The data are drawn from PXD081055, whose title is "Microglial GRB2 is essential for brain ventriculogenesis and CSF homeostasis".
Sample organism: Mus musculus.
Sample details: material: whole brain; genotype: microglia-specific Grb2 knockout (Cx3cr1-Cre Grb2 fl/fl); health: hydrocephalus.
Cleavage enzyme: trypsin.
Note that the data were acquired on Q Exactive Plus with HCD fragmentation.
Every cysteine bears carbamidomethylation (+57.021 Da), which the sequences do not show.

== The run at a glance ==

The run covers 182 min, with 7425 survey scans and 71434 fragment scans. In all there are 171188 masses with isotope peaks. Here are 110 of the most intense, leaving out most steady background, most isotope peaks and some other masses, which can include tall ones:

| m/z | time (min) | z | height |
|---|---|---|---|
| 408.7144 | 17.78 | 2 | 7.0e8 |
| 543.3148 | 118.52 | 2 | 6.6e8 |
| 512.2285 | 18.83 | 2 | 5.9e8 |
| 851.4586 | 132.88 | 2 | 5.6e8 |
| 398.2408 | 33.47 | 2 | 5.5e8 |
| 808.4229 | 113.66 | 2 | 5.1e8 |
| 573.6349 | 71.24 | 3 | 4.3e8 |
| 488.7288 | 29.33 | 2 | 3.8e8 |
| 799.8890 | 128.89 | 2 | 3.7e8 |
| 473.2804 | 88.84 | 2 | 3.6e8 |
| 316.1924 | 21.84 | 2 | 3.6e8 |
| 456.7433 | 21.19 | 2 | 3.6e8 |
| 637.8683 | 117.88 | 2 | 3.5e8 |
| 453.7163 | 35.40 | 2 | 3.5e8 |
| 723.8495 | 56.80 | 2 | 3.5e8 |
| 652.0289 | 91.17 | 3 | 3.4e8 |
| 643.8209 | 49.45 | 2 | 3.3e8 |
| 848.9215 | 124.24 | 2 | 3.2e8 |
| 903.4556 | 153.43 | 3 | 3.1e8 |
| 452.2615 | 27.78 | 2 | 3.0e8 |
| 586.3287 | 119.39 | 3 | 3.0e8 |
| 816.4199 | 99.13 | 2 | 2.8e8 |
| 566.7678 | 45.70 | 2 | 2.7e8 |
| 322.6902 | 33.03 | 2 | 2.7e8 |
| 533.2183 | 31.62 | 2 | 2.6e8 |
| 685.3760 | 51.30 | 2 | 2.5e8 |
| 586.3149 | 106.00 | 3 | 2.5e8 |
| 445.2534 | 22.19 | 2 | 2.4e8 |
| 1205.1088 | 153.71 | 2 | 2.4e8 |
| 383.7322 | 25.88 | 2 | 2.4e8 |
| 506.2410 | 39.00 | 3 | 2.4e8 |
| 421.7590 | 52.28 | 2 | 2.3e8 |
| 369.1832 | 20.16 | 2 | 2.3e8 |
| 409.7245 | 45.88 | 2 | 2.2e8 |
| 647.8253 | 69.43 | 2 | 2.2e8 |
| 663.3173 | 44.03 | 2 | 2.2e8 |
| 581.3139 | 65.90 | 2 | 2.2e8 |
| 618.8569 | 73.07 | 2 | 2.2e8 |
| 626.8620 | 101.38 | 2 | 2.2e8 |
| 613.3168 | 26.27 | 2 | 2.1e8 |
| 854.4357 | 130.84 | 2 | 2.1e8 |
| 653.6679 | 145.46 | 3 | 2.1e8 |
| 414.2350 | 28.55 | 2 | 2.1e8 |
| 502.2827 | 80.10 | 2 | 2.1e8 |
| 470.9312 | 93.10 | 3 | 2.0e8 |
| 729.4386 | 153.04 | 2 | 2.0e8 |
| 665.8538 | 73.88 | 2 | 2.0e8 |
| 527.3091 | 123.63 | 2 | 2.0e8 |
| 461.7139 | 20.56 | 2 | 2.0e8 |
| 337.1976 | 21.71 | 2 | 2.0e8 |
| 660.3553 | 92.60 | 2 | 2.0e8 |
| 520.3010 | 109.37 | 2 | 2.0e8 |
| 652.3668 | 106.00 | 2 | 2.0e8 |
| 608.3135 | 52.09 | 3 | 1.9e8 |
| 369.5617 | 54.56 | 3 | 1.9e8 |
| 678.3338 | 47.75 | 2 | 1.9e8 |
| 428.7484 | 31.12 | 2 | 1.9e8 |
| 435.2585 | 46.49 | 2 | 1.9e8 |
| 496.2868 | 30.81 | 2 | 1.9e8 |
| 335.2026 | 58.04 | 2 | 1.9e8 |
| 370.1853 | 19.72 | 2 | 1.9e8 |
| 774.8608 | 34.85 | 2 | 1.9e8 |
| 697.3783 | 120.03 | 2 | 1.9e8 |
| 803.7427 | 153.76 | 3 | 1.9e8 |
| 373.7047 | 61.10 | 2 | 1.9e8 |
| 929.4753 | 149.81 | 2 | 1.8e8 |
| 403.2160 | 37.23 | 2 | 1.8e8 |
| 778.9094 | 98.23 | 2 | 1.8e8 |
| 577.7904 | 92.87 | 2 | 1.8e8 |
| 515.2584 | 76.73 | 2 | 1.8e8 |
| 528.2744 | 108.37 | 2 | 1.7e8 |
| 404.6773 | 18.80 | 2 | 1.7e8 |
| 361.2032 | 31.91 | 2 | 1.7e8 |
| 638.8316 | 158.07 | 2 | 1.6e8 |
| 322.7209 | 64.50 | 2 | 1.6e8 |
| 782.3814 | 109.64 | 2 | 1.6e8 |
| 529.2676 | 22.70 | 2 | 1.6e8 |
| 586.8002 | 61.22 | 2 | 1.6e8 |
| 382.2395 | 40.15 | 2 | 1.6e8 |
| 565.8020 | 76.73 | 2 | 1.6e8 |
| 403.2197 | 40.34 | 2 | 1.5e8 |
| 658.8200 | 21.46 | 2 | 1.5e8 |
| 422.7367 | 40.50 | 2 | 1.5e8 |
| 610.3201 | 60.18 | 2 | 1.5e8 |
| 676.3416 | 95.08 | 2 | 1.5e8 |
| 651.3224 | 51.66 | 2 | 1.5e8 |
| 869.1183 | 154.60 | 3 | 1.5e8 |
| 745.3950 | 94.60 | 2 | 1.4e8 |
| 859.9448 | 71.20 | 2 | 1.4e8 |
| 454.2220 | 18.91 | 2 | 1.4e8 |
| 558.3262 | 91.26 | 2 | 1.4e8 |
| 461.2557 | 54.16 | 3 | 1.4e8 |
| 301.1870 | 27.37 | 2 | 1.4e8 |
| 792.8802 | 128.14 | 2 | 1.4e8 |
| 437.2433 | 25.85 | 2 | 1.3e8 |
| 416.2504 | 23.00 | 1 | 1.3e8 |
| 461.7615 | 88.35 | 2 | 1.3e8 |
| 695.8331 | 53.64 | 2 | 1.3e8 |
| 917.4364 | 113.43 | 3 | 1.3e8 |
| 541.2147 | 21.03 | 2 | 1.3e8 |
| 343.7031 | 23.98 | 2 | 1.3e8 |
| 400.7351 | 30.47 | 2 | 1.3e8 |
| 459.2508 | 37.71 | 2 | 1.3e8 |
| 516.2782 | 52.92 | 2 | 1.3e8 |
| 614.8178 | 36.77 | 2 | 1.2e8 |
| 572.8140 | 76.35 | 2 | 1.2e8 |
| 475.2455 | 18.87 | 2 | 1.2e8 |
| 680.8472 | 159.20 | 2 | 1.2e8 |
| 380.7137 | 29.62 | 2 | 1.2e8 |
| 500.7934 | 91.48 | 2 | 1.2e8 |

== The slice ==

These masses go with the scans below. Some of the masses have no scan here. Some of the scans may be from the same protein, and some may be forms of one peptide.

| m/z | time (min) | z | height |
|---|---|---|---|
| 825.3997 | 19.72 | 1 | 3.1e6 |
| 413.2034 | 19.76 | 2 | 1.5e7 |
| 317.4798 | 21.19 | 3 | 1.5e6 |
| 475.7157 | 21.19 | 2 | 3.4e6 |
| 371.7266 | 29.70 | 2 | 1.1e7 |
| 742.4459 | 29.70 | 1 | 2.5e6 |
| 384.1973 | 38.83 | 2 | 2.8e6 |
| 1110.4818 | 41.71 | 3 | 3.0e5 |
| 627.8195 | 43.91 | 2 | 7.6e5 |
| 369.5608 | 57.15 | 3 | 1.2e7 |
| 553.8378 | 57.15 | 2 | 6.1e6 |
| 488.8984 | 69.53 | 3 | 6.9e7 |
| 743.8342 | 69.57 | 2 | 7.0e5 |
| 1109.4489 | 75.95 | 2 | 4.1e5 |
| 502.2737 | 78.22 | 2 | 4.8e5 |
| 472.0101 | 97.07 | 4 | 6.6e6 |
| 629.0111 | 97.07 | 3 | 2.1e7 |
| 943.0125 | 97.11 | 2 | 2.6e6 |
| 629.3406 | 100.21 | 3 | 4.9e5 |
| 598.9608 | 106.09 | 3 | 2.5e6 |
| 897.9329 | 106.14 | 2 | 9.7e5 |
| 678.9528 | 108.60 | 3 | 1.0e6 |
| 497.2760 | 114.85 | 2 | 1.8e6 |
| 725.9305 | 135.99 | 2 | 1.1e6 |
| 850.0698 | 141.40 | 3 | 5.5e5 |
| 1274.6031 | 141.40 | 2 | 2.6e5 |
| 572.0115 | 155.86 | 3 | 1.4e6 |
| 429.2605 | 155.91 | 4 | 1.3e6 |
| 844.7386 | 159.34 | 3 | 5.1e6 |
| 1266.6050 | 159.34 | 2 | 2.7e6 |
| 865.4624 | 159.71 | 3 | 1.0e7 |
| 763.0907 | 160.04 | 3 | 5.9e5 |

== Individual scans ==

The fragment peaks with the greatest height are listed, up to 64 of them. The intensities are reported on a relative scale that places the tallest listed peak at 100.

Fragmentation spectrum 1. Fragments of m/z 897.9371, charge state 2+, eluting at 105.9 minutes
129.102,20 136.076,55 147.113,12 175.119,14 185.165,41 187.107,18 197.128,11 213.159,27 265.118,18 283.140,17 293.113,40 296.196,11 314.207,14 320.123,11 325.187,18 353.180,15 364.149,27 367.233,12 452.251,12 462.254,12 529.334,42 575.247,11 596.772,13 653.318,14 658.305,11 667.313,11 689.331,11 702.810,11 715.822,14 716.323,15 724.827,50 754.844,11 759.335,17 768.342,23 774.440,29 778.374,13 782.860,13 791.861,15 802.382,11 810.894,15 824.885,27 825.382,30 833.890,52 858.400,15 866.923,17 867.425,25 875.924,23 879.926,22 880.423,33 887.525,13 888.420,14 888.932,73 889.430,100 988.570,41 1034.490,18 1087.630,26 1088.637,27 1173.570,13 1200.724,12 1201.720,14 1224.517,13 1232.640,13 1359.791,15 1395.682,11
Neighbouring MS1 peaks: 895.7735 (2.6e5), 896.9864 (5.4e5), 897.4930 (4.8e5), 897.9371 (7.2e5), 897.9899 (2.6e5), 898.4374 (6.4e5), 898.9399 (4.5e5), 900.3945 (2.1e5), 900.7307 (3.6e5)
Assignments:
147.113	y(1) +K
462.254	y(4) +DSL
791.861	y(14)^2
213.159	b(2) +VI
314.207	b(3) +T
667.313	b(12)^2
724.827	b(13)^2 +D
768.342	b(14)^2 +S
824.885	b(15)^2 +L
129.102	y(1)-18
782.860	y(14)-18^2
296.196	b(3)-18
367.233	b(4)-18
658.305	b(12)-18^2
715.822	b(13)-18^2
759.335	b(14)-18^2
185.165	a(2)
888.932	precursor-18^2
889.430	precursor-17^2
716.323	b(13)-18^2 iso1
825.382	b(15)^2 iso1
Putative peptide: VITAFNDGLNHLDSLK, carrying a calcium ion in place of two protons (+37.947 Da) at an undetermined site
Reliability: 40%
Lower-ranked matches: other, 60%

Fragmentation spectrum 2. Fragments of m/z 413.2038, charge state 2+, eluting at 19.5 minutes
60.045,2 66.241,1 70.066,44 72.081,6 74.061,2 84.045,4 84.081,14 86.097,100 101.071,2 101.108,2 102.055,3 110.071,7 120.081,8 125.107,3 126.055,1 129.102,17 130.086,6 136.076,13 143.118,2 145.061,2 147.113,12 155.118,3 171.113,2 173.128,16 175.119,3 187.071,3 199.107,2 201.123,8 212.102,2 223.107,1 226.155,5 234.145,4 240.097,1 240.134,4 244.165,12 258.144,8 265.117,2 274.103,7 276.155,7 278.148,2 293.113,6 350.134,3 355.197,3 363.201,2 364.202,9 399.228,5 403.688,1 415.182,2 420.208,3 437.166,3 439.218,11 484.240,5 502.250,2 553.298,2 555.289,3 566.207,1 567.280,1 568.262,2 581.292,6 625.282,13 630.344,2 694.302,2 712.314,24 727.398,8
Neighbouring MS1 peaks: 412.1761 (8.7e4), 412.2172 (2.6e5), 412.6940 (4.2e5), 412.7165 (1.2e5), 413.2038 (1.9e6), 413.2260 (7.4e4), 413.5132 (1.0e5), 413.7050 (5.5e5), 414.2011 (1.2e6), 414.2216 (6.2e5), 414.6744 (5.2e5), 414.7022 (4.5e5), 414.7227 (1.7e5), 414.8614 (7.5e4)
Assignments:
147.113	y(1) +K
276.155	y(2) +E
439.218	y(3) +Y
568.262	y(4) +E
625.282	y(5) +G
712.314	y(6) +S
201.123	b(2) +LS
258.144	b(3) +G
129.102	y(1)-18
130.086	y(1)-17
694.302	y(6)-18
240.134	b(3)-18
173.128	a(2)
145.061	internal SG
187.071	internal GE
265.117	internal EY-28
274.103	internal SGE
293.113	internal EY
350.134	internal GEY
437.166	internal SGEY
60.045	imm(S)
84.045	imm(E-18)
84.081	imm(K-17)
86.097	imm(L/I)
101.108	imm(K)
102.055	imm(E)
136.076	imm(Y)
Putative peptide: LSGEYEK
Reliability: 95%

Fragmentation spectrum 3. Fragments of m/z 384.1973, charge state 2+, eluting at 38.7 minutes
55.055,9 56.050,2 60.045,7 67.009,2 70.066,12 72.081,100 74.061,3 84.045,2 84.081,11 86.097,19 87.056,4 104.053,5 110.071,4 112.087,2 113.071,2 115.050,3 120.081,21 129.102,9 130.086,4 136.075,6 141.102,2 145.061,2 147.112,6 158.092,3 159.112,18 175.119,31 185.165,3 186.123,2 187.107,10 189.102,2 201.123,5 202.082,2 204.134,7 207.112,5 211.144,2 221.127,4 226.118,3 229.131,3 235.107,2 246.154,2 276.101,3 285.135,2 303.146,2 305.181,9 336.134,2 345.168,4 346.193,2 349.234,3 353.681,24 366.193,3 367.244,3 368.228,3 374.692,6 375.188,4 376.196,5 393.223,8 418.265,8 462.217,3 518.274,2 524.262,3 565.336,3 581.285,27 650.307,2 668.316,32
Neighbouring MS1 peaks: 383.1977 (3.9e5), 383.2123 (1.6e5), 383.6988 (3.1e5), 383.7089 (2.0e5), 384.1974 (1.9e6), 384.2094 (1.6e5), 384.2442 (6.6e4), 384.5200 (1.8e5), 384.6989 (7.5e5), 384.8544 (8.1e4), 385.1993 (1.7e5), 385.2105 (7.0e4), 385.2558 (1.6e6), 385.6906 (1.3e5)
Assignments:
175.119	y(1) +R
246.154	y(2) +A
393.223	y(3) +F
524.262	y(4) +M
581.285	y(5) +G
668.316	y(6) +S
187.107	b(2) +VS
158.092	y(1)-17
229.131	y(2)-17
376.196	y(3)-17
650.307	y(6)-18
226.118	b(3)-18
159.112	a(2)
375.188	precursor-18^2
145.061	internal SG
276.101	internal SGM
336.134	internal GMF
60.045	imm(S)
72.081	imm(V)
104.053	imm(M)
112.087	imm(R-17)
120.081	imm(F)
Putative peptide: VSGMFAR
Reliability: 99%

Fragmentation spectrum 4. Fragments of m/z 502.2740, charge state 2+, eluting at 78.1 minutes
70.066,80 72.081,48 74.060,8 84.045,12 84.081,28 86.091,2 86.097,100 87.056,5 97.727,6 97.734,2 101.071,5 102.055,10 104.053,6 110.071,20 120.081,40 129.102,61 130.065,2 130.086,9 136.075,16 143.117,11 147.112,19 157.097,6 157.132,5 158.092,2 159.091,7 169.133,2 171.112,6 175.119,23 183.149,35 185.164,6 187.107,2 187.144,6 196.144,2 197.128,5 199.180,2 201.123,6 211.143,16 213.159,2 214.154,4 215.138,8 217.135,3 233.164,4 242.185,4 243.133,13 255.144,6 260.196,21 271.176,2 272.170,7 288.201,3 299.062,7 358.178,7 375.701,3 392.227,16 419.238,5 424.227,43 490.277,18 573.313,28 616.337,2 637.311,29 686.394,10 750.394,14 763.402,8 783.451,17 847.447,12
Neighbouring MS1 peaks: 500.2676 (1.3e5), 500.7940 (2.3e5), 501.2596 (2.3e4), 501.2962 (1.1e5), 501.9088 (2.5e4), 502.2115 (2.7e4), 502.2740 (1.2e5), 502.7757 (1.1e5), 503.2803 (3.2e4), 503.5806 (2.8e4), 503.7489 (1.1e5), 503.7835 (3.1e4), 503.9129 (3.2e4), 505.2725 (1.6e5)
Assignments:
175.119	y(1) +R
272.170	y(2) +P
419.238	y(3) +F
490.277	y(4) +A
637.311	y(5) +M(ox)
750.394	y(6) +L
375.701	y(6)^2
847.447	y(7) +P
424.227	y(7)^2
157.097	b(2) +GV
158.092	y(1)-17
255.144	y(2)-17
573.313	y(5)-64
686.394	y(6)-64
783.451	y(7)-64
392.227	y(7)-64^2
129.102	a(2)
169.133	internal VP-28
183.149	internal PL-28
197.128	internal VP
211.143	internal PL
358.178	internal PLM(ox)
70.066	imm(P)
72.081	imm(V)
86.097	imm(L/I)
104.053	imm(M)
120.081	imm(F)
Putative peptide: GVPLM(ox)AFPR
Reliability: 99%

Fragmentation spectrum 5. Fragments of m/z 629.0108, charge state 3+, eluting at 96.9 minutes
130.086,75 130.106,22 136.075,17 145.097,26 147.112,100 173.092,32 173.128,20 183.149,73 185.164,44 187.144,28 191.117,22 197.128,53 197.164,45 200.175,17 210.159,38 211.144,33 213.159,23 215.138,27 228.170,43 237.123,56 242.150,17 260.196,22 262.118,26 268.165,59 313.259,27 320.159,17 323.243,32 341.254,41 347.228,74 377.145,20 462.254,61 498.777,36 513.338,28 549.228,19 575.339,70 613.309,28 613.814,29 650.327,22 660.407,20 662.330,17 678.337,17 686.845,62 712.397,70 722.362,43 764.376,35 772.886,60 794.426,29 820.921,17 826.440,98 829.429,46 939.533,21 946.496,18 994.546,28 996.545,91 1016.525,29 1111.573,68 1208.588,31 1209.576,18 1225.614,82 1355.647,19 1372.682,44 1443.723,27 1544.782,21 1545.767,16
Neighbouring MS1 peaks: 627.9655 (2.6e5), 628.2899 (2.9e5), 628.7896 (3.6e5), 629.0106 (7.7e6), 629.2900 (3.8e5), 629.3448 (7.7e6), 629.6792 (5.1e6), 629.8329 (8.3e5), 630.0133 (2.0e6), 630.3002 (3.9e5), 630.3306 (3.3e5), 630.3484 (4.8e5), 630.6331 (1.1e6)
Assignments:
147.112	y(1) +K
260.196	y(2) +L
347.228	y(3) +S
462.254	y(4) +D
575.339	y(5) +L
712.397	y(6) +H
826.440	y(7) +N
939.533	y(8) +L
996.545	y(9) +G
498.777	y(9)^2
1111.573	y(10) +D
1225.614	y(11) +N
613.309	y(11)^2
1372.682	y(12) +F
686.845	y(12)^2
1443.723	y(13) +A
722.362	y(13)^2
772.886	y(14)^2 +T
829.429	y(15)^2 +I
228.170	b(2) +KV
341.254	b(3) +I
513.338	b(5) +TA
660.407	b(6) +F
946.496	b(9) +NDG
130.086	y(1)-17
1208.588	y(11)-17
1355.647	y(12)-17
678.337	y(12)-17^2
764.376	y(14)-17^2
820.921	y(15)-17^2
210.159	b(2)-18
211.144	b(2)-17
323.243	b(3)-18
200.175	a(2)
313.259	a(3)
145.097	internal TA-28
173.092	internal TA
185.164	internal VI-28
187.144	internal IT-28
197.128	internal IT-18
213.159	internal VI
215.138	internal IT
262.118	internal FN
320.159	internal TAF
377.145	internal FND
613.814	y(11)^2 iso1
Putative peptide: KVITAFNDGLNHLDSLK
Reliability: 99%

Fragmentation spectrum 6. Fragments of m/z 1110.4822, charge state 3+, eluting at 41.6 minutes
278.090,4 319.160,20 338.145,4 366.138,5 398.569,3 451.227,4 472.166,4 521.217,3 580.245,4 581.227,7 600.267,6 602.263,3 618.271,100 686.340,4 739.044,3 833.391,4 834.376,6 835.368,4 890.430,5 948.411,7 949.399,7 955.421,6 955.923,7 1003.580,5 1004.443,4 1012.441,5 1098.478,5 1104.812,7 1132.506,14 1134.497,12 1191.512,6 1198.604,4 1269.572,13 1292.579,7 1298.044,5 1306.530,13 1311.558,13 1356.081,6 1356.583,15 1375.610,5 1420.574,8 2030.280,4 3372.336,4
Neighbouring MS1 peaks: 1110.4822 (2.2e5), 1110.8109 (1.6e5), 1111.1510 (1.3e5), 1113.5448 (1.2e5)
Assignments:
319.160	y(3) +GDK
521.217	y(5) +SD
618.271	y(6) +P
1004.443	y(10)
1132.506	y(12) +GA
1269.572	y(13) +H
955.421	y(20)^2
1012.441	y(21)^2 +N
1098.478	y(23)^2 +GD
1298.044	y(27)^2
338.145	b(3) +HAE
581.227	b(5) +QN(deam)
834.376	b(8) +GPV
949.399	b(9) +D
1134.497	b(11) +GQ
1191.512	b(12) +G
1306.530	b(13) +D
1420.574	b(14) +N
1356.583	b(28)^2
600.267	y(6)-18
1104.812	precursor-17^3
472.166	internal PSDGD
955.923	y(20)^2 iso1
Putative peptide: HAEQN(deam)GPVDGQGDNPGSQAAEHGADTAVPSDGDK
Reliability: 80%
Lower-ranked matches: HAEQNGPVDGQ(deam)GDNPGSQAAEHGADTAVPSDGDK, 5%; other, 15%
The site of the modification is ambiguous.

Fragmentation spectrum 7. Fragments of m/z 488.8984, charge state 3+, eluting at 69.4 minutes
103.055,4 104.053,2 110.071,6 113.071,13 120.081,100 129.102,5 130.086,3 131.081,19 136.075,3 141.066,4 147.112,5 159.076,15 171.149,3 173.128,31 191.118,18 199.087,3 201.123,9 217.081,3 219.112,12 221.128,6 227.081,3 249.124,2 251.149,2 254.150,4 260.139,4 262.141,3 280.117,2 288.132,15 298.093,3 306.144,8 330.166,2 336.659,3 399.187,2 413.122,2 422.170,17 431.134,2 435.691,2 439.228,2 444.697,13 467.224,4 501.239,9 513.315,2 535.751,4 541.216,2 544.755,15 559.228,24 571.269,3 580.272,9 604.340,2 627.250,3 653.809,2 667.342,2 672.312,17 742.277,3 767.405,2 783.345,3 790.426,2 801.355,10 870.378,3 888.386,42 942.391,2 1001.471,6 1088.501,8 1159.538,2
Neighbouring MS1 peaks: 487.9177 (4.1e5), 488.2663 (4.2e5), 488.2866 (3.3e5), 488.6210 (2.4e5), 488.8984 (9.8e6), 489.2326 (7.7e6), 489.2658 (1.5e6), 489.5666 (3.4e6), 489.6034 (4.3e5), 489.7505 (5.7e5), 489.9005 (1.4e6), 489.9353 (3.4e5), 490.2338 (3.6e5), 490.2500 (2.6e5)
Assignments:
147.112	y(1) +K
262.141	y(2) +D
422.170	y(3) +C
559.228	y(4) +H
280.117	y(4)^2
672.312	y(5) +L
336.659	y(5)^2
801.355	y(6) +E
888.386	y(7) +S
444.697	y(7)^2
1001.471	y(8) +L
501.239	y(8)^2
1088.501	y(9) +S
544.755	y(9)^2
1159.538	y(10) +A
580.272	y(10)^2
653.809	y(11)^2 +F
159.076	b(2) +GT
306.144	b(3) +F
129.102	y(1)-18
130.086	y(1)-17
541.216	y(4)-18
783.345	y(6)-18
870.378	y(7)-18
435.691	y(7)-18^2
535.751	y(9)-18^2
571.269	y(10)-18^2
141.066	b(2)-18
288.132	b(3)-18
131.081	a(2)
173.128	internal SL-28
191.118	internal FA-28
201.123	internal SL
217.081	internal SE
219.112	internal FA
221.128	internal TF-28
249.124	internal TF
251.149	internal LH
330.166	internal LSE
413.122	internal HCD
467.224	internal SELH
110.071	imm(H)
120.081	imm(F)
Putative peptide: GTFASLSELHCDK
Reliability: 99%

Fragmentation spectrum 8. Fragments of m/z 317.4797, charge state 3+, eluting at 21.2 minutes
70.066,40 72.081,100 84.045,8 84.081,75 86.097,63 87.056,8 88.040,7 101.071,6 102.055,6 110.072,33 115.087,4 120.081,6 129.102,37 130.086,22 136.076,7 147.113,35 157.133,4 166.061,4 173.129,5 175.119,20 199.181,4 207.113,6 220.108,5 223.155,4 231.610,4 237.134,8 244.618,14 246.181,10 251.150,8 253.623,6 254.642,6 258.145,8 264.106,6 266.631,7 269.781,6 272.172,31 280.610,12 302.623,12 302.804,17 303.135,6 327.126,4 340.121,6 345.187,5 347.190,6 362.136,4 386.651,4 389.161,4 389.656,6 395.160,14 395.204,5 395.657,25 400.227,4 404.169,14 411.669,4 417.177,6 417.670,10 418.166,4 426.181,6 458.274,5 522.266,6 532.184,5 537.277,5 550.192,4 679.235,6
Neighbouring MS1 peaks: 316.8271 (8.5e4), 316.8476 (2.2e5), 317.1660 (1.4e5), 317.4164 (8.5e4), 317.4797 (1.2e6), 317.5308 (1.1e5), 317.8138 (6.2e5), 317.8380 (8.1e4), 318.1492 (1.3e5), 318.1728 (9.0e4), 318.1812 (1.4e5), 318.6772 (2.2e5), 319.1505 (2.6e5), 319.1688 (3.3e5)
Assignments:
147.113	y(1) +K
347.190	y(3) +AE
426.181	y(7)^2
237.134	b(2) +VH
302.623	b(5)^2 +LTD(ca)
129.102	y(1)-18
130.086	y(1)-17
258.145	y(2)-18
417.177	y(7)-18^2
417.670	y(7)-17^2
72.081	imm(V)
84.045	imm(E-18)
84.081	imm(K-17)
86.097	imm(L/I)
102.055	imm(E)
110.072	imm(H)
Putative peptide: VHLTDAEK and a calcium ion in place of two protons (+37.947 Da), position not fixed by the fragments
Reliability: 90%

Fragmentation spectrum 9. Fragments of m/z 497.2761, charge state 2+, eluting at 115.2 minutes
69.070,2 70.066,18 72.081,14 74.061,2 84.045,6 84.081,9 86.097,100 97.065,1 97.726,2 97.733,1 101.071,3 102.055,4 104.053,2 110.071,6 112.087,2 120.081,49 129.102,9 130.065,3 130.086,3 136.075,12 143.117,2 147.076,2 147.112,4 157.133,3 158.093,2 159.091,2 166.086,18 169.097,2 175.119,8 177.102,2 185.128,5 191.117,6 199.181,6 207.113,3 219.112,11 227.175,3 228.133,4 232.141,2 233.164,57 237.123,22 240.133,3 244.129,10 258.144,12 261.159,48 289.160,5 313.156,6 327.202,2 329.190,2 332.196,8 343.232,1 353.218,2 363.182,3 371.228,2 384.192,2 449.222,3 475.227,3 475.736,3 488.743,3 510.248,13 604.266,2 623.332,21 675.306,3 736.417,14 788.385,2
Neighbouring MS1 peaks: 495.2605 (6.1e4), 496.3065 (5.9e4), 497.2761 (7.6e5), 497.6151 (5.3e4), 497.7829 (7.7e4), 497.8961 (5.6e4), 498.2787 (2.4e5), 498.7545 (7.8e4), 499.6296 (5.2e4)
Assignments:
175.119	y(1) +R
232.141	y(2) +G
363.182	y(3) +M
510.248	y(4) +F
623.332	y(5) +L
736.417	y(6) +I
258.144	b(3) +SGI
371.228	b(4) +I
158.093	y(1)-17
240.133	b(3)-18
353.218	b(4)-18
343.232	a(4)
449.222	internal LFMG
86.097	imm(L/I)
104.053	imm(M)
112.087	imm(R-17)
120.081	imm(F)
Putative peptide: SGIILFMGR
Reliability: 90%

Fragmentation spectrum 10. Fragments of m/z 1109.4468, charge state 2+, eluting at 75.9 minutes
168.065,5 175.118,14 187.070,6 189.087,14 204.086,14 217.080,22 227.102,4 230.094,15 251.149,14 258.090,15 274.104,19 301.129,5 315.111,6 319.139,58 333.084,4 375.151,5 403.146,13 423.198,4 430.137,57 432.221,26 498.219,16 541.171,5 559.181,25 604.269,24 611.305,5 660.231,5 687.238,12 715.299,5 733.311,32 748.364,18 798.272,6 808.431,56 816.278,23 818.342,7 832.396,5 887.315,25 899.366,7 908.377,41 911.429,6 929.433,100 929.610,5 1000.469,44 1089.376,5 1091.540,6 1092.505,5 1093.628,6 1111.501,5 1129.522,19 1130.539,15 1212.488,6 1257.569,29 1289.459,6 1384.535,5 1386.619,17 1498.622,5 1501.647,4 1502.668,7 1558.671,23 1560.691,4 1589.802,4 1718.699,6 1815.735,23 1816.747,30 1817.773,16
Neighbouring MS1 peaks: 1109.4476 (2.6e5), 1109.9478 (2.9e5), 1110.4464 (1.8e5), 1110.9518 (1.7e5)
Assignments:
319.139	y(2) +HY
432.221	y(3) +I
604.269	y(5) +GD
733.311	y(6) +E
832.396	y(7) +V
929.433	y(8) +P
1000.469	y(9) +A
1129.522	y(10) +E
1257.569	y(12) +GA
1386.619	y(13) +E
1501.647	y(14) +D
1558.671	y(15) +G
1718.699	y(16) +C
1815.735	y(17) +P
908.377	y(17)^2
217.080	b(2) +SE
274.104	b(3) +G
403.146	b(4) +E
660.231	b(6) +PC
1089.376	b(11)
1289.459	b(13) +EA
301.129	y(2)-18
715.299	y(6)-18
911.429	y(8)-18
1111.501	y(10)-18
899.366	y(17)-18^2
189.087	a(2)
375.151	a(4)
187.070	internal EG
227.102	internal EP
230.094	internal PC-28
251.149	internal IH
258.090	internal PC
315.111	internal PCG
333.084	internal CGD
423.198	internal GDIH
430.137	internal PCGD
498.219	internal PVEGD
559.181	internal PCGDE
611.305	internal PVEGDI
1816.747	y(17) iso1
Putative peptide: SEGEPCGDEGAEAPVEGDIHY
Reliability: 99%

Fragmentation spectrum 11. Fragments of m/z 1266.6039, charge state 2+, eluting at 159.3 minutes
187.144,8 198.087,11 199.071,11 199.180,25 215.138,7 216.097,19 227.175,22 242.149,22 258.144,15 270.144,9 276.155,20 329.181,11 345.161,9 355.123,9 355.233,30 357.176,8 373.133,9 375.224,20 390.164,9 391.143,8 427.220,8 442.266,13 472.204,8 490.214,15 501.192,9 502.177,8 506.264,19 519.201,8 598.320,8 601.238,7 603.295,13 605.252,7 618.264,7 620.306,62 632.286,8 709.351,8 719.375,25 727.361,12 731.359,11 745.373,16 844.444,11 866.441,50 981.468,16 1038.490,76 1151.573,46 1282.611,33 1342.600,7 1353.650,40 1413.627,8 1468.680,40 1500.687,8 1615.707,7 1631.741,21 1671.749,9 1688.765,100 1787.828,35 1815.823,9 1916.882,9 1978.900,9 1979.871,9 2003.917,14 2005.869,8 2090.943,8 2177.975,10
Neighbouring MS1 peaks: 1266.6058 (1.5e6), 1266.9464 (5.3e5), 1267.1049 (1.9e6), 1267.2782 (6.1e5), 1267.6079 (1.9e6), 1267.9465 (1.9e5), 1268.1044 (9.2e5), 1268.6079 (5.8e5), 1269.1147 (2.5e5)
Assignments:
276.155	y(2) +EK
375.224	y(3) +V
506.264	y(4) +M
620.306	y(5) +N
719.375	y(6) +V
866.441	y(7) +F
981.468	y(8) +D
1038.490	y(9) +G
1151.573	y(10) +L
1282.611	y(11) +M
1353.650	y(12) +A
1468.680	y(13) +D
1631.741	y(14) +Y
1688.765	y(15) +G
1787.828	y(16) +V
1916.882	y(17) +E
2003.917	y(18) +S
2090.943	y(19) +S
2177.975	y(20) +S
227.175	b(2) +IL
355.233	b(3) +Q
442.266	b(4) +S
745.373	b(7) +SSE
844.444	b(8) +V
258.144	y(2)-18
1671.749	y(15)-17
598.320	b(6)-18
727.361	b(7)-18
199.180	a(2)
198.087	internal QS-18
216.097	internal QS
242.149	internal LQ
329.181	internal LQS
345.161	internal VNM
390.164	internal QSSS
391.143	internal SSSE
Putative peptide: ILQSSSEVGYDAMLGDFVNMVEK
Reliability: 99%

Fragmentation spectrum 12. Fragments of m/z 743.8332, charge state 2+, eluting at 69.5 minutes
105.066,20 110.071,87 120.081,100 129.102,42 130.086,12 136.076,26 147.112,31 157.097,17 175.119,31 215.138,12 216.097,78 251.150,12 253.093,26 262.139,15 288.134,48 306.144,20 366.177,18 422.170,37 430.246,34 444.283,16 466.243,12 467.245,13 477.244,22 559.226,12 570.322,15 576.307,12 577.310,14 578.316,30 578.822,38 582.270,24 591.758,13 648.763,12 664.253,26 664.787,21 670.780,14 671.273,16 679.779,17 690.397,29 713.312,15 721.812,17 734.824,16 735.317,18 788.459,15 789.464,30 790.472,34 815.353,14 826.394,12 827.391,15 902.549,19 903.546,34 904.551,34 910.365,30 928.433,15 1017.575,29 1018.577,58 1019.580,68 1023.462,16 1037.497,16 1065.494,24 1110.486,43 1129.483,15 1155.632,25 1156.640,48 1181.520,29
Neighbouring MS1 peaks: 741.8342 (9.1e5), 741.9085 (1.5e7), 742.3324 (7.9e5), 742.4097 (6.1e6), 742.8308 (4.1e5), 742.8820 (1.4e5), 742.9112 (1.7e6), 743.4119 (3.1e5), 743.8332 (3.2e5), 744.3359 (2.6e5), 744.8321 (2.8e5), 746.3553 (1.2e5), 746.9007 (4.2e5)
Against scan 7, the neutral mass is about 21.98 Da heavier. Shared peaks include that scan's b(3), y(1), y(2), y(3) and y(4). Moved by the same mass: scan 7's y(7) to 910.365, y(9) to 1110.486, y(10) to 1181.520.
Assignments:
147.112	y(1) +K
262.139	y(2) +D
422.170	y(3) +C
559.226	y(4) +H
910.365	y(7) +SE(na)L
1110.486	y(9) +SL
1181.520	y(10) +A
306.144	b(3) +GTF
815.353	b(8)
928.433	b(9) +L
1065.494	b(10) +H
670.780	b(12)^2 +CD
129.102	y(1)-18
130.086	y(1)-17
288.134	b(3)-18
1037.497	a(10)
734.824	precursor-18^2
735.317	precursor-17^2
110.071	imm(H)
120.081	imm(F)
Putative peptide: GTFASLSELHCDK, carrying a sodium ion in place of a proton (+21.982 Da) at an undetermined site
Reliability: 90%

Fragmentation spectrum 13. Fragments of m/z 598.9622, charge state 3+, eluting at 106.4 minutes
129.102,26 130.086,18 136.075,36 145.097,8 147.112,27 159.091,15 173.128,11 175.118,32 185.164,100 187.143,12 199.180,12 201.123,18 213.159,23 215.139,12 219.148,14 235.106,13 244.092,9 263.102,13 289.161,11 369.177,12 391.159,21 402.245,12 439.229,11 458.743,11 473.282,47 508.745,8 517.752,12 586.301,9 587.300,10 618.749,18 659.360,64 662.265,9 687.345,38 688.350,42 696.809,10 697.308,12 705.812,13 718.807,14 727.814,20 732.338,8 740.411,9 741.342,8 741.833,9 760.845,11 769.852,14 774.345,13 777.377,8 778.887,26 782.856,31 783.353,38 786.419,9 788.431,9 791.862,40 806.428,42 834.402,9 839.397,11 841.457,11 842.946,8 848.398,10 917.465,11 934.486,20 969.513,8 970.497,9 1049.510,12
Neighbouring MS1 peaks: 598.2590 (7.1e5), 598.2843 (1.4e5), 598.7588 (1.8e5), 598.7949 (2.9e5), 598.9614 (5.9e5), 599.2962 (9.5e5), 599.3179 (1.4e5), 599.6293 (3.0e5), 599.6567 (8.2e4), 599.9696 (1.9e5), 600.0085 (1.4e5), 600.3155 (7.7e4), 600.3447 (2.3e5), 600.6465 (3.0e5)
Assignments:
147.112	y(1) +K
517.752	y(9)^2
705.812	y(12)^2 +FND
741.342	y(13)^2 +A
791.862	y(14)^2 +T
848.398	y(15)^2 +I
213.159	b(2) +VI
129.102	y(1)-18
130.086	y(1)-17
732.338	y(6)-18
508.745	y(9)-18^2
696.809	y(12)-18^2
697.308	y(12)-17^2
782.856	y(14)-18^2
783.353	y(14)-17^2
839.397	y(15)-18^2
185.164	a(2)
Putative peptide: VITAFNDGLNHLDSLK with a calcium ion in place of two protons (+37.947 Da) (unlocalised)
Reliability: 40%
Lower-ranked matches: other, 60%

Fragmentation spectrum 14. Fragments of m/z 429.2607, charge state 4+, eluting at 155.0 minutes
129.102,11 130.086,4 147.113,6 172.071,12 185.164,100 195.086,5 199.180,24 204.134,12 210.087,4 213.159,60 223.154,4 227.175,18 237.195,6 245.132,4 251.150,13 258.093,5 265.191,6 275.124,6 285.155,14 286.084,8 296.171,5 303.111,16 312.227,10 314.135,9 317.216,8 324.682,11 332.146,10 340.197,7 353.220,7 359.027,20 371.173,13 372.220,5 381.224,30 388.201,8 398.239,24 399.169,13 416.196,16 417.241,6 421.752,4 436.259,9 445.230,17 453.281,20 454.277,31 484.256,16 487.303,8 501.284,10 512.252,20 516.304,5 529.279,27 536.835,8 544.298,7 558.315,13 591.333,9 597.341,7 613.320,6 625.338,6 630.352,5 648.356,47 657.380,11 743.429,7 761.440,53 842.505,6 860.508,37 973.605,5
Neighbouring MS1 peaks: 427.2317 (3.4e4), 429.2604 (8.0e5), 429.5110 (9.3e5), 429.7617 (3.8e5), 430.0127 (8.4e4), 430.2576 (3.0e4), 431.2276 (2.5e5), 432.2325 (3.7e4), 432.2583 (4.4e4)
Assignments:
147.113	y(1) +K
204.134	y(2) +G
317.216	y(3) +L
454.277	y(4) +H
591.333	y(5) +H
296.171	y(5)^2
648.356	y(6) +G
324.682	y(6)^2
761.440	y(7) +L
381.224	y(7)^2
860.508	y(8) +V
487.303	y(9)^2 +I
536.835	y(10)^2 +V
227.175	b(2) +LL
398.239	b(4) +GN
529.279	b(5) +M
129.102	y(1)-18
130.086	y(1)-17
512.252	b(5)-17
625.338	b(6)-17
199.180	a(2)
501.284	a(5)
172.071	internal GN
185.164	internal IV-28
195.086	internal GH
213.159	internal IV
223.154	internal HL-28
245.132	internal MI
251.150	internal HL
275.124	internal HH
285.155	internal LGN
303.111	internal GNM
312.227	internal VIV
332.146	internal GHH
416.196	internal LGNM
445.230	internal LGHH
Putative peptide: LLGNMIVIVLGHHLGK
Reliability: 99%

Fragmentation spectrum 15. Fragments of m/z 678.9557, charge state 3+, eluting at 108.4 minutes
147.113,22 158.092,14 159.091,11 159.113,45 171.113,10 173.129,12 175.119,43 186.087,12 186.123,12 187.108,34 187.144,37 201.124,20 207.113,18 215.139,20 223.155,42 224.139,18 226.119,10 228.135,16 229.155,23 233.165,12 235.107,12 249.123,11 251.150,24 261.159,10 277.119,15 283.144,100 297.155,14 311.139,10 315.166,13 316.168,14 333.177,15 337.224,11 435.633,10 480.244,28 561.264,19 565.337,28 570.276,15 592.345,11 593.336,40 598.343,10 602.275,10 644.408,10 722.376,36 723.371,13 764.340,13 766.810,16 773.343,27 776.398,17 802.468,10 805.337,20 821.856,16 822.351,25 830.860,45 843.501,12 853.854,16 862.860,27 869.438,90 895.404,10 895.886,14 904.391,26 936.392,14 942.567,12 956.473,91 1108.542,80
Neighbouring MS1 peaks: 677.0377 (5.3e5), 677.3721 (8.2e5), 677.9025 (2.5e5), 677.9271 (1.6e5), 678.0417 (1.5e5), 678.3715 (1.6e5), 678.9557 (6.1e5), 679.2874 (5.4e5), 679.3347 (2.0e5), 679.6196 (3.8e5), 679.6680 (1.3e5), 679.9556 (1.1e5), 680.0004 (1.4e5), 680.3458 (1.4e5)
Assignments: none
Putative peptide: no peptide assigned

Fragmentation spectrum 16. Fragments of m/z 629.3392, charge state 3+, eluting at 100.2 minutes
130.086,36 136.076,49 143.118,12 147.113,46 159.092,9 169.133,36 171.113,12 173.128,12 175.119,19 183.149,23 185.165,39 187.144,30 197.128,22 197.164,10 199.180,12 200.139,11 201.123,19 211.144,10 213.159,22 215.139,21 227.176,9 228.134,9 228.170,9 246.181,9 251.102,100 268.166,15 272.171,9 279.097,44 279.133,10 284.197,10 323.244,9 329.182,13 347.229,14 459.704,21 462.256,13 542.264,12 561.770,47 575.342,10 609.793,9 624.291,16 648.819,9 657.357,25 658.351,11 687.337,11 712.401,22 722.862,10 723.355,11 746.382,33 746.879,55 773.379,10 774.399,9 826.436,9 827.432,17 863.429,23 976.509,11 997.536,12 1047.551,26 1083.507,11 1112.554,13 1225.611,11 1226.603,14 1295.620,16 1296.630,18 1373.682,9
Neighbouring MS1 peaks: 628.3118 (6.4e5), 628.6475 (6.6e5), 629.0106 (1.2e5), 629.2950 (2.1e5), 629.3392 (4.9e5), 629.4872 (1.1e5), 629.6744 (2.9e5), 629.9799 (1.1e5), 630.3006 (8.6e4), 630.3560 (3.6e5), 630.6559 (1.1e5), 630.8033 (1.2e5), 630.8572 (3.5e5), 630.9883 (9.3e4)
Against scan 5, this peptide measures about 0.99 Da heavier. Shared peaks include scan 5's b(2), y(1), y(3), y(4), y(5) and y(6). Shifted by that mass: that scan's y(7) to 827.432, y(9) to 997.536, y(10) to 1112.554, y(11) to 1226.603, y(12) to 1373.682.
Assignments:
147.113	y(1) +K
347.229	y(3) +SL
462.256	y(4) +D
575.342	y(5) +L
712.401	y(6) +H
827.432	y(7) +N(deam)
997.536	y(9) +GL
1112.554	y(10) +D
1226.603	y(11) +N
1373.682	y(12) +F
687.337	y(12)^2
722.862	y(13)^2 +A
773.379	y(14)^2 +T
228.170	b(2) +KV
130.086	y(1)-17
211.144	b(2)-17
323.244	b(3)-18
Putative peptide: KVITAFNDGLN(deam)HLDSLK
Reliability: 98%

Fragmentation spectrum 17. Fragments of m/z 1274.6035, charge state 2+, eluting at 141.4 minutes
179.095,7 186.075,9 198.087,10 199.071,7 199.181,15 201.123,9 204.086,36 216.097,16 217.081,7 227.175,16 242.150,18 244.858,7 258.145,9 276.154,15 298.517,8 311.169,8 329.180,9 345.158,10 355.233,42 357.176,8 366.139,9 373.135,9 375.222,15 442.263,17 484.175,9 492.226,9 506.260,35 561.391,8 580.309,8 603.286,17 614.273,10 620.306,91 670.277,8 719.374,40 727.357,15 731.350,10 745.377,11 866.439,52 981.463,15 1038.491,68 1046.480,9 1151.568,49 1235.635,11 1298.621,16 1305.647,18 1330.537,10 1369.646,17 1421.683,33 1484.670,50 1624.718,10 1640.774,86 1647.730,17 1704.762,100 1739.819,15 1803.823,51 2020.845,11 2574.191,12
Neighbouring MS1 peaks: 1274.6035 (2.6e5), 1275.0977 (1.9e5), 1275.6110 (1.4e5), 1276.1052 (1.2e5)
Compared with scan 11, this peptide measures about 16.00 Da heavier. Recurring here: that scan's y(3), y(4), y(5), y(6), y(7), y(8), y(9) and y(10). Moved by the same mass: scan 11's y(11) to 1298.621, y(12) to 1369.646, y(13) to 1484.670, y(14) to 1647.730, y(15) to 1704.762.
Assignments:
276.154	y(2) +EK
375.222	y(3) +V
506.260	y(4) +M
620.306	y(5) +N
719.374	y(6) +V
866.439	y(7) +F
981.463	y(8) +D
1038.491	y(9) +G
1151.568	y(10) +L
1298.621	y(11) +M(ox)
1369.646	y(12) +A
1484.670	y(13) +D
1647.730	y(14) +Y
1704.762	y(15) +G
1803.823	y(16) +V
227.175	b(2) +IL
355.233	b(3) +Q
442.263	b(4) +S
745.377	b(7) +SSE
258.145	y(2)-18
603.286	y(5)-17
1305.647	y(12)-64
1739.819	y(16)-64
727.357	b(7)-18
199.181	a(2)
198.087	internal QS-18
199.071	internal SE-18
216.097	internal QS
217.081	internal SE
242.150	internal LQ
311.169	internal LQS-18
329.180	internal LQS
345.158	internal VNM
492.226	internal FVNM
Putative peptide: ILQSSSEVGYDAM(ox)LGDFVNMVEK
Reliability: 99%

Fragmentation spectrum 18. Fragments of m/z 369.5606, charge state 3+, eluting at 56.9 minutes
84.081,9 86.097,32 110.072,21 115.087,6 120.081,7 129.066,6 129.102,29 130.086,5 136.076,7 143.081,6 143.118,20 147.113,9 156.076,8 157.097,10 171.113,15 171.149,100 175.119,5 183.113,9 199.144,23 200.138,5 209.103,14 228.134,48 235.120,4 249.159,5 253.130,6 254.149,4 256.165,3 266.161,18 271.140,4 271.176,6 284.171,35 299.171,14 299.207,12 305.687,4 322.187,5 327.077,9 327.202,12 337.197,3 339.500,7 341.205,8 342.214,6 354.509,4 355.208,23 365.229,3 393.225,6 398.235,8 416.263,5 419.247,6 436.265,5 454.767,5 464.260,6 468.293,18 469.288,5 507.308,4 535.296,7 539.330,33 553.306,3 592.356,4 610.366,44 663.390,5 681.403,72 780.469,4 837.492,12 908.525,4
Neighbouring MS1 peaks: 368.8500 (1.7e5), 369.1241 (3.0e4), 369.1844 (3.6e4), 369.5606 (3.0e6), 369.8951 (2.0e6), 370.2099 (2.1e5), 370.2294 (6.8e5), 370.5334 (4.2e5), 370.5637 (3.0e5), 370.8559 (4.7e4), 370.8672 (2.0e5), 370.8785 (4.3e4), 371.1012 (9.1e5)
Assignments:
147.113	y(1) +K
284.171	y(2) +H
355.208	y(3) +A
468.293	y(4) +L
539.330	y(5) +A
610.366	y(6) +A
305.687	y(6)^2
681.403	y(7) +A
341.205	y(7)^2
780.469	y(8) +V
837.492	y(9) +G
419.247	y(9)^2
908.525	y(10) +A
454.767	y(10)^2
199.144	b(2) +VV
327.202	b(4) +AG
129.102	y(1)-18
130.086	y(1)-17
266.161	y(2)-18
337.197	y(3)-18
171.149	a(2)
299.207	a(4)
115.087	internal AA-28
129.066	internal AG
143.081	internal AA
143.118	internal VA-28
157.097	internal GV
171.113	internal VA
209.103	internal AH
228.134	internal VAG
256.165	internal AAL
299.171	internal AGVA
322.187	internal LAH
393.225	internal ALAH
84.081	imm(K-17)
86.097	imm(L/I)
110.072	imm(H)
Putative peptide: VVAGVAAALAHK
Reliability: 99%

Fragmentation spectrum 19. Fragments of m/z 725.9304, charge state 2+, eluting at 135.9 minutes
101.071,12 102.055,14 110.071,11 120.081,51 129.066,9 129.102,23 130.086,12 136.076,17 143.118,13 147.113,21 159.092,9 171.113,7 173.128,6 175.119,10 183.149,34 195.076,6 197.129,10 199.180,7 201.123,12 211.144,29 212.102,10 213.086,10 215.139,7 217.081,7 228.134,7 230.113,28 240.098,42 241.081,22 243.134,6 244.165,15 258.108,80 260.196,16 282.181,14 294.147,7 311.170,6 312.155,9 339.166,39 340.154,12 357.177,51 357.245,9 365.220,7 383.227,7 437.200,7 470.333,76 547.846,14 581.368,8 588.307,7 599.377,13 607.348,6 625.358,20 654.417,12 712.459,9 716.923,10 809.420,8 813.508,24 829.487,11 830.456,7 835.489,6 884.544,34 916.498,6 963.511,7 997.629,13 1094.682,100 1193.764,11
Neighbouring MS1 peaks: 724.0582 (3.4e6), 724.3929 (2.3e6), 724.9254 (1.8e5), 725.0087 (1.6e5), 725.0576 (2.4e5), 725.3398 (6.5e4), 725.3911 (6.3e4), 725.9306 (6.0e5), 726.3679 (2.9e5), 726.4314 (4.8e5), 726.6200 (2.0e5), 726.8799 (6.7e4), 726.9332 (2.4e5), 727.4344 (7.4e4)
Assignments:
147.113	y(1) +K
260.196	y(2) +L
470.333	y(4) +PL
599.377	y(5) +E
712.459	y(6) +L
813.508	y(7) +T
884.544	y(8) +A
997.629	y(9) +L
1094.682	y(10) +P
547.846	y(10)^2
258.108	b(2) +QE
357.177	b(3) +V
129.102	y(1)-18
130.086	y(1)-17
581.368	y(5)-18
240.098	b(2)-18
241.081	b(2)-17
339.166	b(3)-18
340.154	b(3)-17
437.200	b(4)-17
963.511	b(9)-18
101.071	a(1)
230.113	a(2)
716.923	precursor-18^2
183.149	internal PL-28
197.129	internal VP
211.144	internal PL
215.139	internal TL
243.134	internal LE
282.181	internal PLA
383.227	internal PLAT
625.358	internal PLATLE
102.055	imm(E)
Putative peptide: QEVPLATLEPLLK
Reliability: 99%

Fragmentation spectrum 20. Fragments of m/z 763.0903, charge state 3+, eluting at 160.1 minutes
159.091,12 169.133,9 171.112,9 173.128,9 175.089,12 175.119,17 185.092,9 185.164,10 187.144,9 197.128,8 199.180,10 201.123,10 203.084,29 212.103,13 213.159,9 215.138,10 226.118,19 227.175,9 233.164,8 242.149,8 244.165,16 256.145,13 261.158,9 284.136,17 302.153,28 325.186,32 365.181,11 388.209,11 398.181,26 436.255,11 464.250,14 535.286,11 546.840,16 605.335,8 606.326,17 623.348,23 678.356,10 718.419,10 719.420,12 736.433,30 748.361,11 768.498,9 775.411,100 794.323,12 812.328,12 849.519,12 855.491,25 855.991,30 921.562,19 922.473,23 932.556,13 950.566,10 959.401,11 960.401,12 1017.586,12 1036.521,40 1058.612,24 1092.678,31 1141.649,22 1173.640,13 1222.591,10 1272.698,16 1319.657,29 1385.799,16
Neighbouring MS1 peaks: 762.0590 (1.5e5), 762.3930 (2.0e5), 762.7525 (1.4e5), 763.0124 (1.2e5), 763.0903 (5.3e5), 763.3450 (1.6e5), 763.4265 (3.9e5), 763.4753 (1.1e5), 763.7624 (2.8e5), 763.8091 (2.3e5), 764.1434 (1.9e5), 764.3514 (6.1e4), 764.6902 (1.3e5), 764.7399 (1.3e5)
Assignments:
175.119	y(1) +R
921.562	y(7)
1058.612	y(8) +H
1173.640	y(9) +D
1272.698	y(10) +V
1385.799	y(11) +I
855.491	y(14)^2 +PQV
203.084	b(2) +MA
302.153	b(3) +V
175.089	a(2)
855.991	y(14)^2 iso1
Putative peptide: MAVLYPQVIVDHPFLYLIR
Reliability: 99%

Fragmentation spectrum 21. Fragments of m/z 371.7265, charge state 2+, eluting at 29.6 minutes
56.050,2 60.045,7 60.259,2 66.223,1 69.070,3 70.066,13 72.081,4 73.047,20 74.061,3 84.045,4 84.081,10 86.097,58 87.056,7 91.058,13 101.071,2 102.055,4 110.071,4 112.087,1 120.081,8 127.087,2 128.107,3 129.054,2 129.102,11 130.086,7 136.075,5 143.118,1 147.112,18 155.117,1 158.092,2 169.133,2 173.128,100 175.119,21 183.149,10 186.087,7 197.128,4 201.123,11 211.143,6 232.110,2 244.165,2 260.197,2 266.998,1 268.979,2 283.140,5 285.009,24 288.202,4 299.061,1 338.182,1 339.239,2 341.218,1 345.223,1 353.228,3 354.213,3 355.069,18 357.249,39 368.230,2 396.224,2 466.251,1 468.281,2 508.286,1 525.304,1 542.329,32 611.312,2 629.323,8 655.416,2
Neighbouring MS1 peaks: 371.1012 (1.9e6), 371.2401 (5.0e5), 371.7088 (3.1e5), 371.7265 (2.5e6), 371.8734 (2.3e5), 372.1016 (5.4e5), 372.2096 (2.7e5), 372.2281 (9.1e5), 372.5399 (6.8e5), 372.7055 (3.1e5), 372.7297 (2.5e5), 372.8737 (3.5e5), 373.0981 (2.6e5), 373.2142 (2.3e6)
Assignments:
147.112	y(1) +K
260.197	y(2) +I
357.249	y(3) +P
542.329	y(5) +GQ
655.416	y(6) +L
201.123	b(2) +SL
129.102	y(1)-18
130.086	y(1)-17
339.239	y(3)-18
468.281	y(4)-17
525.304	y(5)-17
60.045	a(1)
173.128	a(2)
158.092	internal GQ-28
183.149	internal PI-28
186.087	internal GQ
211.143	internal PI
283.140	internal GQP
396.224	internal LGQP
70.066	imm(P)
84.045	imm(Q-17)
84.081	imm(K-17)
86.097	imm(L/I)
101.071	imm(Q)
Putative peptide: SLGQPIK
Reliability: 99%

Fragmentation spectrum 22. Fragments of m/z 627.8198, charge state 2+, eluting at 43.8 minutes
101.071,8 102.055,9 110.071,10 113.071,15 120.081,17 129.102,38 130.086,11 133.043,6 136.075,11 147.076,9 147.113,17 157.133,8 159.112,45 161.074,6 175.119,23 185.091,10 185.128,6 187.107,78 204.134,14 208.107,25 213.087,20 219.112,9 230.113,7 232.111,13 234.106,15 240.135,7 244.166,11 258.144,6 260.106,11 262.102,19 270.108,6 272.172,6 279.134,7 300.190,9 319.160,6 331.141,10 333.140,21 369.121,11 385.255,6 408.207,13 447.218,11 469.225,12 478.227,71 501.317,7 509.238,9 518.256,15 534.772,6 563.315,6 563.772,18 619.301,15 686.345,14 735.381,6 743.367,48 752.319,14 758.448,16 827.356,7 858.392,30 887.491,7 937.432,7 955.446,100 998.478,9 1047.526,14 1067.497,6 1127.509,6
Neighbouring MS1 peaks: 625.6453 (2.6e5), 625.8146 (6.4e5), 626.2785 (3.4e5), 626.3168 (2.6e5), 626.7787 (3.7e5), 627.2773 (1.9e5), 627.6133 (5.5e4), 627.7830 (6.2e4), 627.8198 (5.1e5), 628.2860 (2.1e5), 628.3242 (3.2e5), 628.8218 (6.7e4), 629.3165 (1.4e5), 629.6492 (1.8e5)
Assignments:
147.113	y(1) +K
204.134	y(2) +G
319.160	y(3) +D
447.218	y(4) +Q
518.256	y(5) +A
686.345	y(7) +PA
743.367	y(8) +G
858.392	y(9) +D
955.446	y(10) +P
478.227	y(10)^2
534.772	y(11)^2 +I
187.107	b(2) +SV
300.190	b(3) +I
129.102	y(1)-18
130.086	y(1)-17
937.432	y(10)-18
469.225	y(10)-18^2
159.112	a(2)
619.301	precursor-17^2
185.091	internal PD-28
213.087	internal PD
240.135	internal PAA
270.108	internal PDG
509.238	internal PDGPAA
101.071	imm(Q)
Putative peptide: SVIPDGPAAQDGK
Reliability: 99%

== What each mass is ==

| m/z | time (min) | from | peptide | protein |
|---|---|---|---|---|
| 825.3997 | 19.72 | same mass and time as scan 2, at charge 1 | LSGEYEK | Hspa4 |
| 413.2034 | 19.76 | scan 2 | LSGEYEK | Hspa4 |
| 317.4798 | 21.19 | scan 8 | VHLTDAEK, carrying a calcium ion in place of two protons (+37.947 Da) at an undetermined site | Hbb-bs (or a close relative) |
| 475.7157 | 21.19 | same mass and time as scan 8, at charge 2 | VHLTDAEK + a calcium ion in place of two protons (+37.947 Da) (site open) | Hbb-bs (or a close relative) |
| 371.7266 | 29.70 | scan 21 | SLGQPIK | Hspa4 |
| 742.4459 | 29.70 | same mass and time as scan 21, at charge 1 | SLGQPIK | Hspa4 |
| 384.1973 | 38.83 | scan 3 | VSGMFAR | Slc32a1 |
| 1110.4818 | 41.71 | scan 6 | HAEQN(deam)GPVDGQGDNPGSQAAEHGADTAVPSDGDK (site uncertain) | Hspa4 |
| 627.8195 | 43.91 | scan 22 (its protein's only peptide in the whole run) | SVIPDGPAAQDGK | Magi2 (rests on one peptide) |
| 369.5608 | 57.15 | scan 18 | VVAGVAAALAHK | Hbb-bs |
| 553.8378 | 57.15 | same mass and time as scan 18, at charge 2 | VVAGVAAALAHK | Hbb-bs |
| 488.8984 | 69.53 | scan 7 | GTFASLSELHCDK | Hbb-bs (or a close relative) |
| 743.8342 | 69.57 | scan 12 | GTFASLSELHCDK, carrying a sodium ion in place of a proton (+21.982 Da) at an undetermined site | Hbb-bs (or a close relative) |
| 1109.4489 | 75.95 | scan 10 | SEGEPCGDEGAEAPVEGDIHY | Slc32a1 |
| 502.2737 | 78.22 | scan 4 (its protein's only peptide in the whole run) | GVPLM(ox)AFPR | Plppr1 (rests on one peptide) |
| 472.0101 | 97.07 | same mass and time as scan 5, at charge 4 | KVITAFNDGLNHLDSLK | Hbb-bs |
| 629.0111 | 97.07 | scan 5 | KVITAFNDGLNHLDSLK | Hbb-bs |
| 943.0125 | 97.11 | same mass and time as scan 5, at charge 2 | KVITAFNDGLNHLDSLK | Hbb-bs |
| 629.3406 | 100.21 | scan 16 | KVITAFNDGLN(deam)HLDSLK | Hbb-bs |
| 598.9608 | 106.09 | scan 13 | VITAFNDGLNHLDSLK and a calcium ion in place of two protons (+37.947 Da), position not fixed by the fragments (only a guess) | Hbb-bs, if the peptide is right |
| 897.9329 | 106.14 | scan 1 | VITAFNDGLNHLDSLK and a calcium ion in place of two protons (+37.947 Da), position not fixed by the fragments (only a guess) | Hbb-bs, if the peptide is right |
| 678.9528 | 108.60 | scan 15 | unknown | - |
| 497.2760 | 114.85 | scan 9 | SGIILFMGR | Serpini1 |
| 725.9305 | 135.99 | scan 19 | QEVPLATLEPLLK | Serpini1 |
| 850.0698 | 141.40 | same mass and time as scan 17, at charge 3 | ILQSSSEVGYDAM(ox)LGDFVNMVEK | Hspd1 |
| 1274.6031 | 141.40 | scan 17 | ILQSSSEVGYDAM(ox)LGDFVNMVEK | Hspd1 |
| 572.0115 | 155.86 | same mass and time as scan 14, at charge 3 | LLGNMIVIVLGHHLGK | Hbb-bs |
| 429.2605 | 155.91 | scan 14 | LLGNMIVIVLGHHLGK | Hbb-bs |
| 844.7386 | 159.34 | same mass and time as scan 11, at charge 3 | ILQSSSEVGYDAMLGDFVNMVEK | Hspd1 |
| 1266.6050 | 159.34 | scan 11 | ILQSSSEVGYDAMLGDFVNMVEK | Hspd1 |
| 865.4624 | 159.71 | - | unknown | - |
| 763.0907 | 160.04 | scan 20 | MAVLYPQVIVDHPFLYLIR | Serpini1 |

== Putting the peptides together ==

- Scans 2, 6 and 21: 3 peptides of Heat shock 70 kDa protein 4 (Hspa4, Q61316). These scans cover residues 633-639, 681-687 and 800-833 of its 841 residues.
- Scans 3 and 10: 2 peptides of Vesicular inhibitory amino acid transporter (Slc32a1, O35633). These scans cover residues 24-30 and 65-85 of its 525 residues.
- Scans 5, 7, 8, 12, 14, 16 and 18: 5 peptides of Beta-globin (Hbb-bs, A8DUK4). These scans cover residues 2-9, 67-96, 106-121 and 134-145 of its 147 residues. 2 of the peptides could also come from a close relative. Scans 1 and 13 may belong here too.
- Scans 9, 19 and 20: 3 peptides of Neuroserpin (Serpini1, O35684). These scans cover residues 260-272, 363-381 and 385-393 of its 410 residues.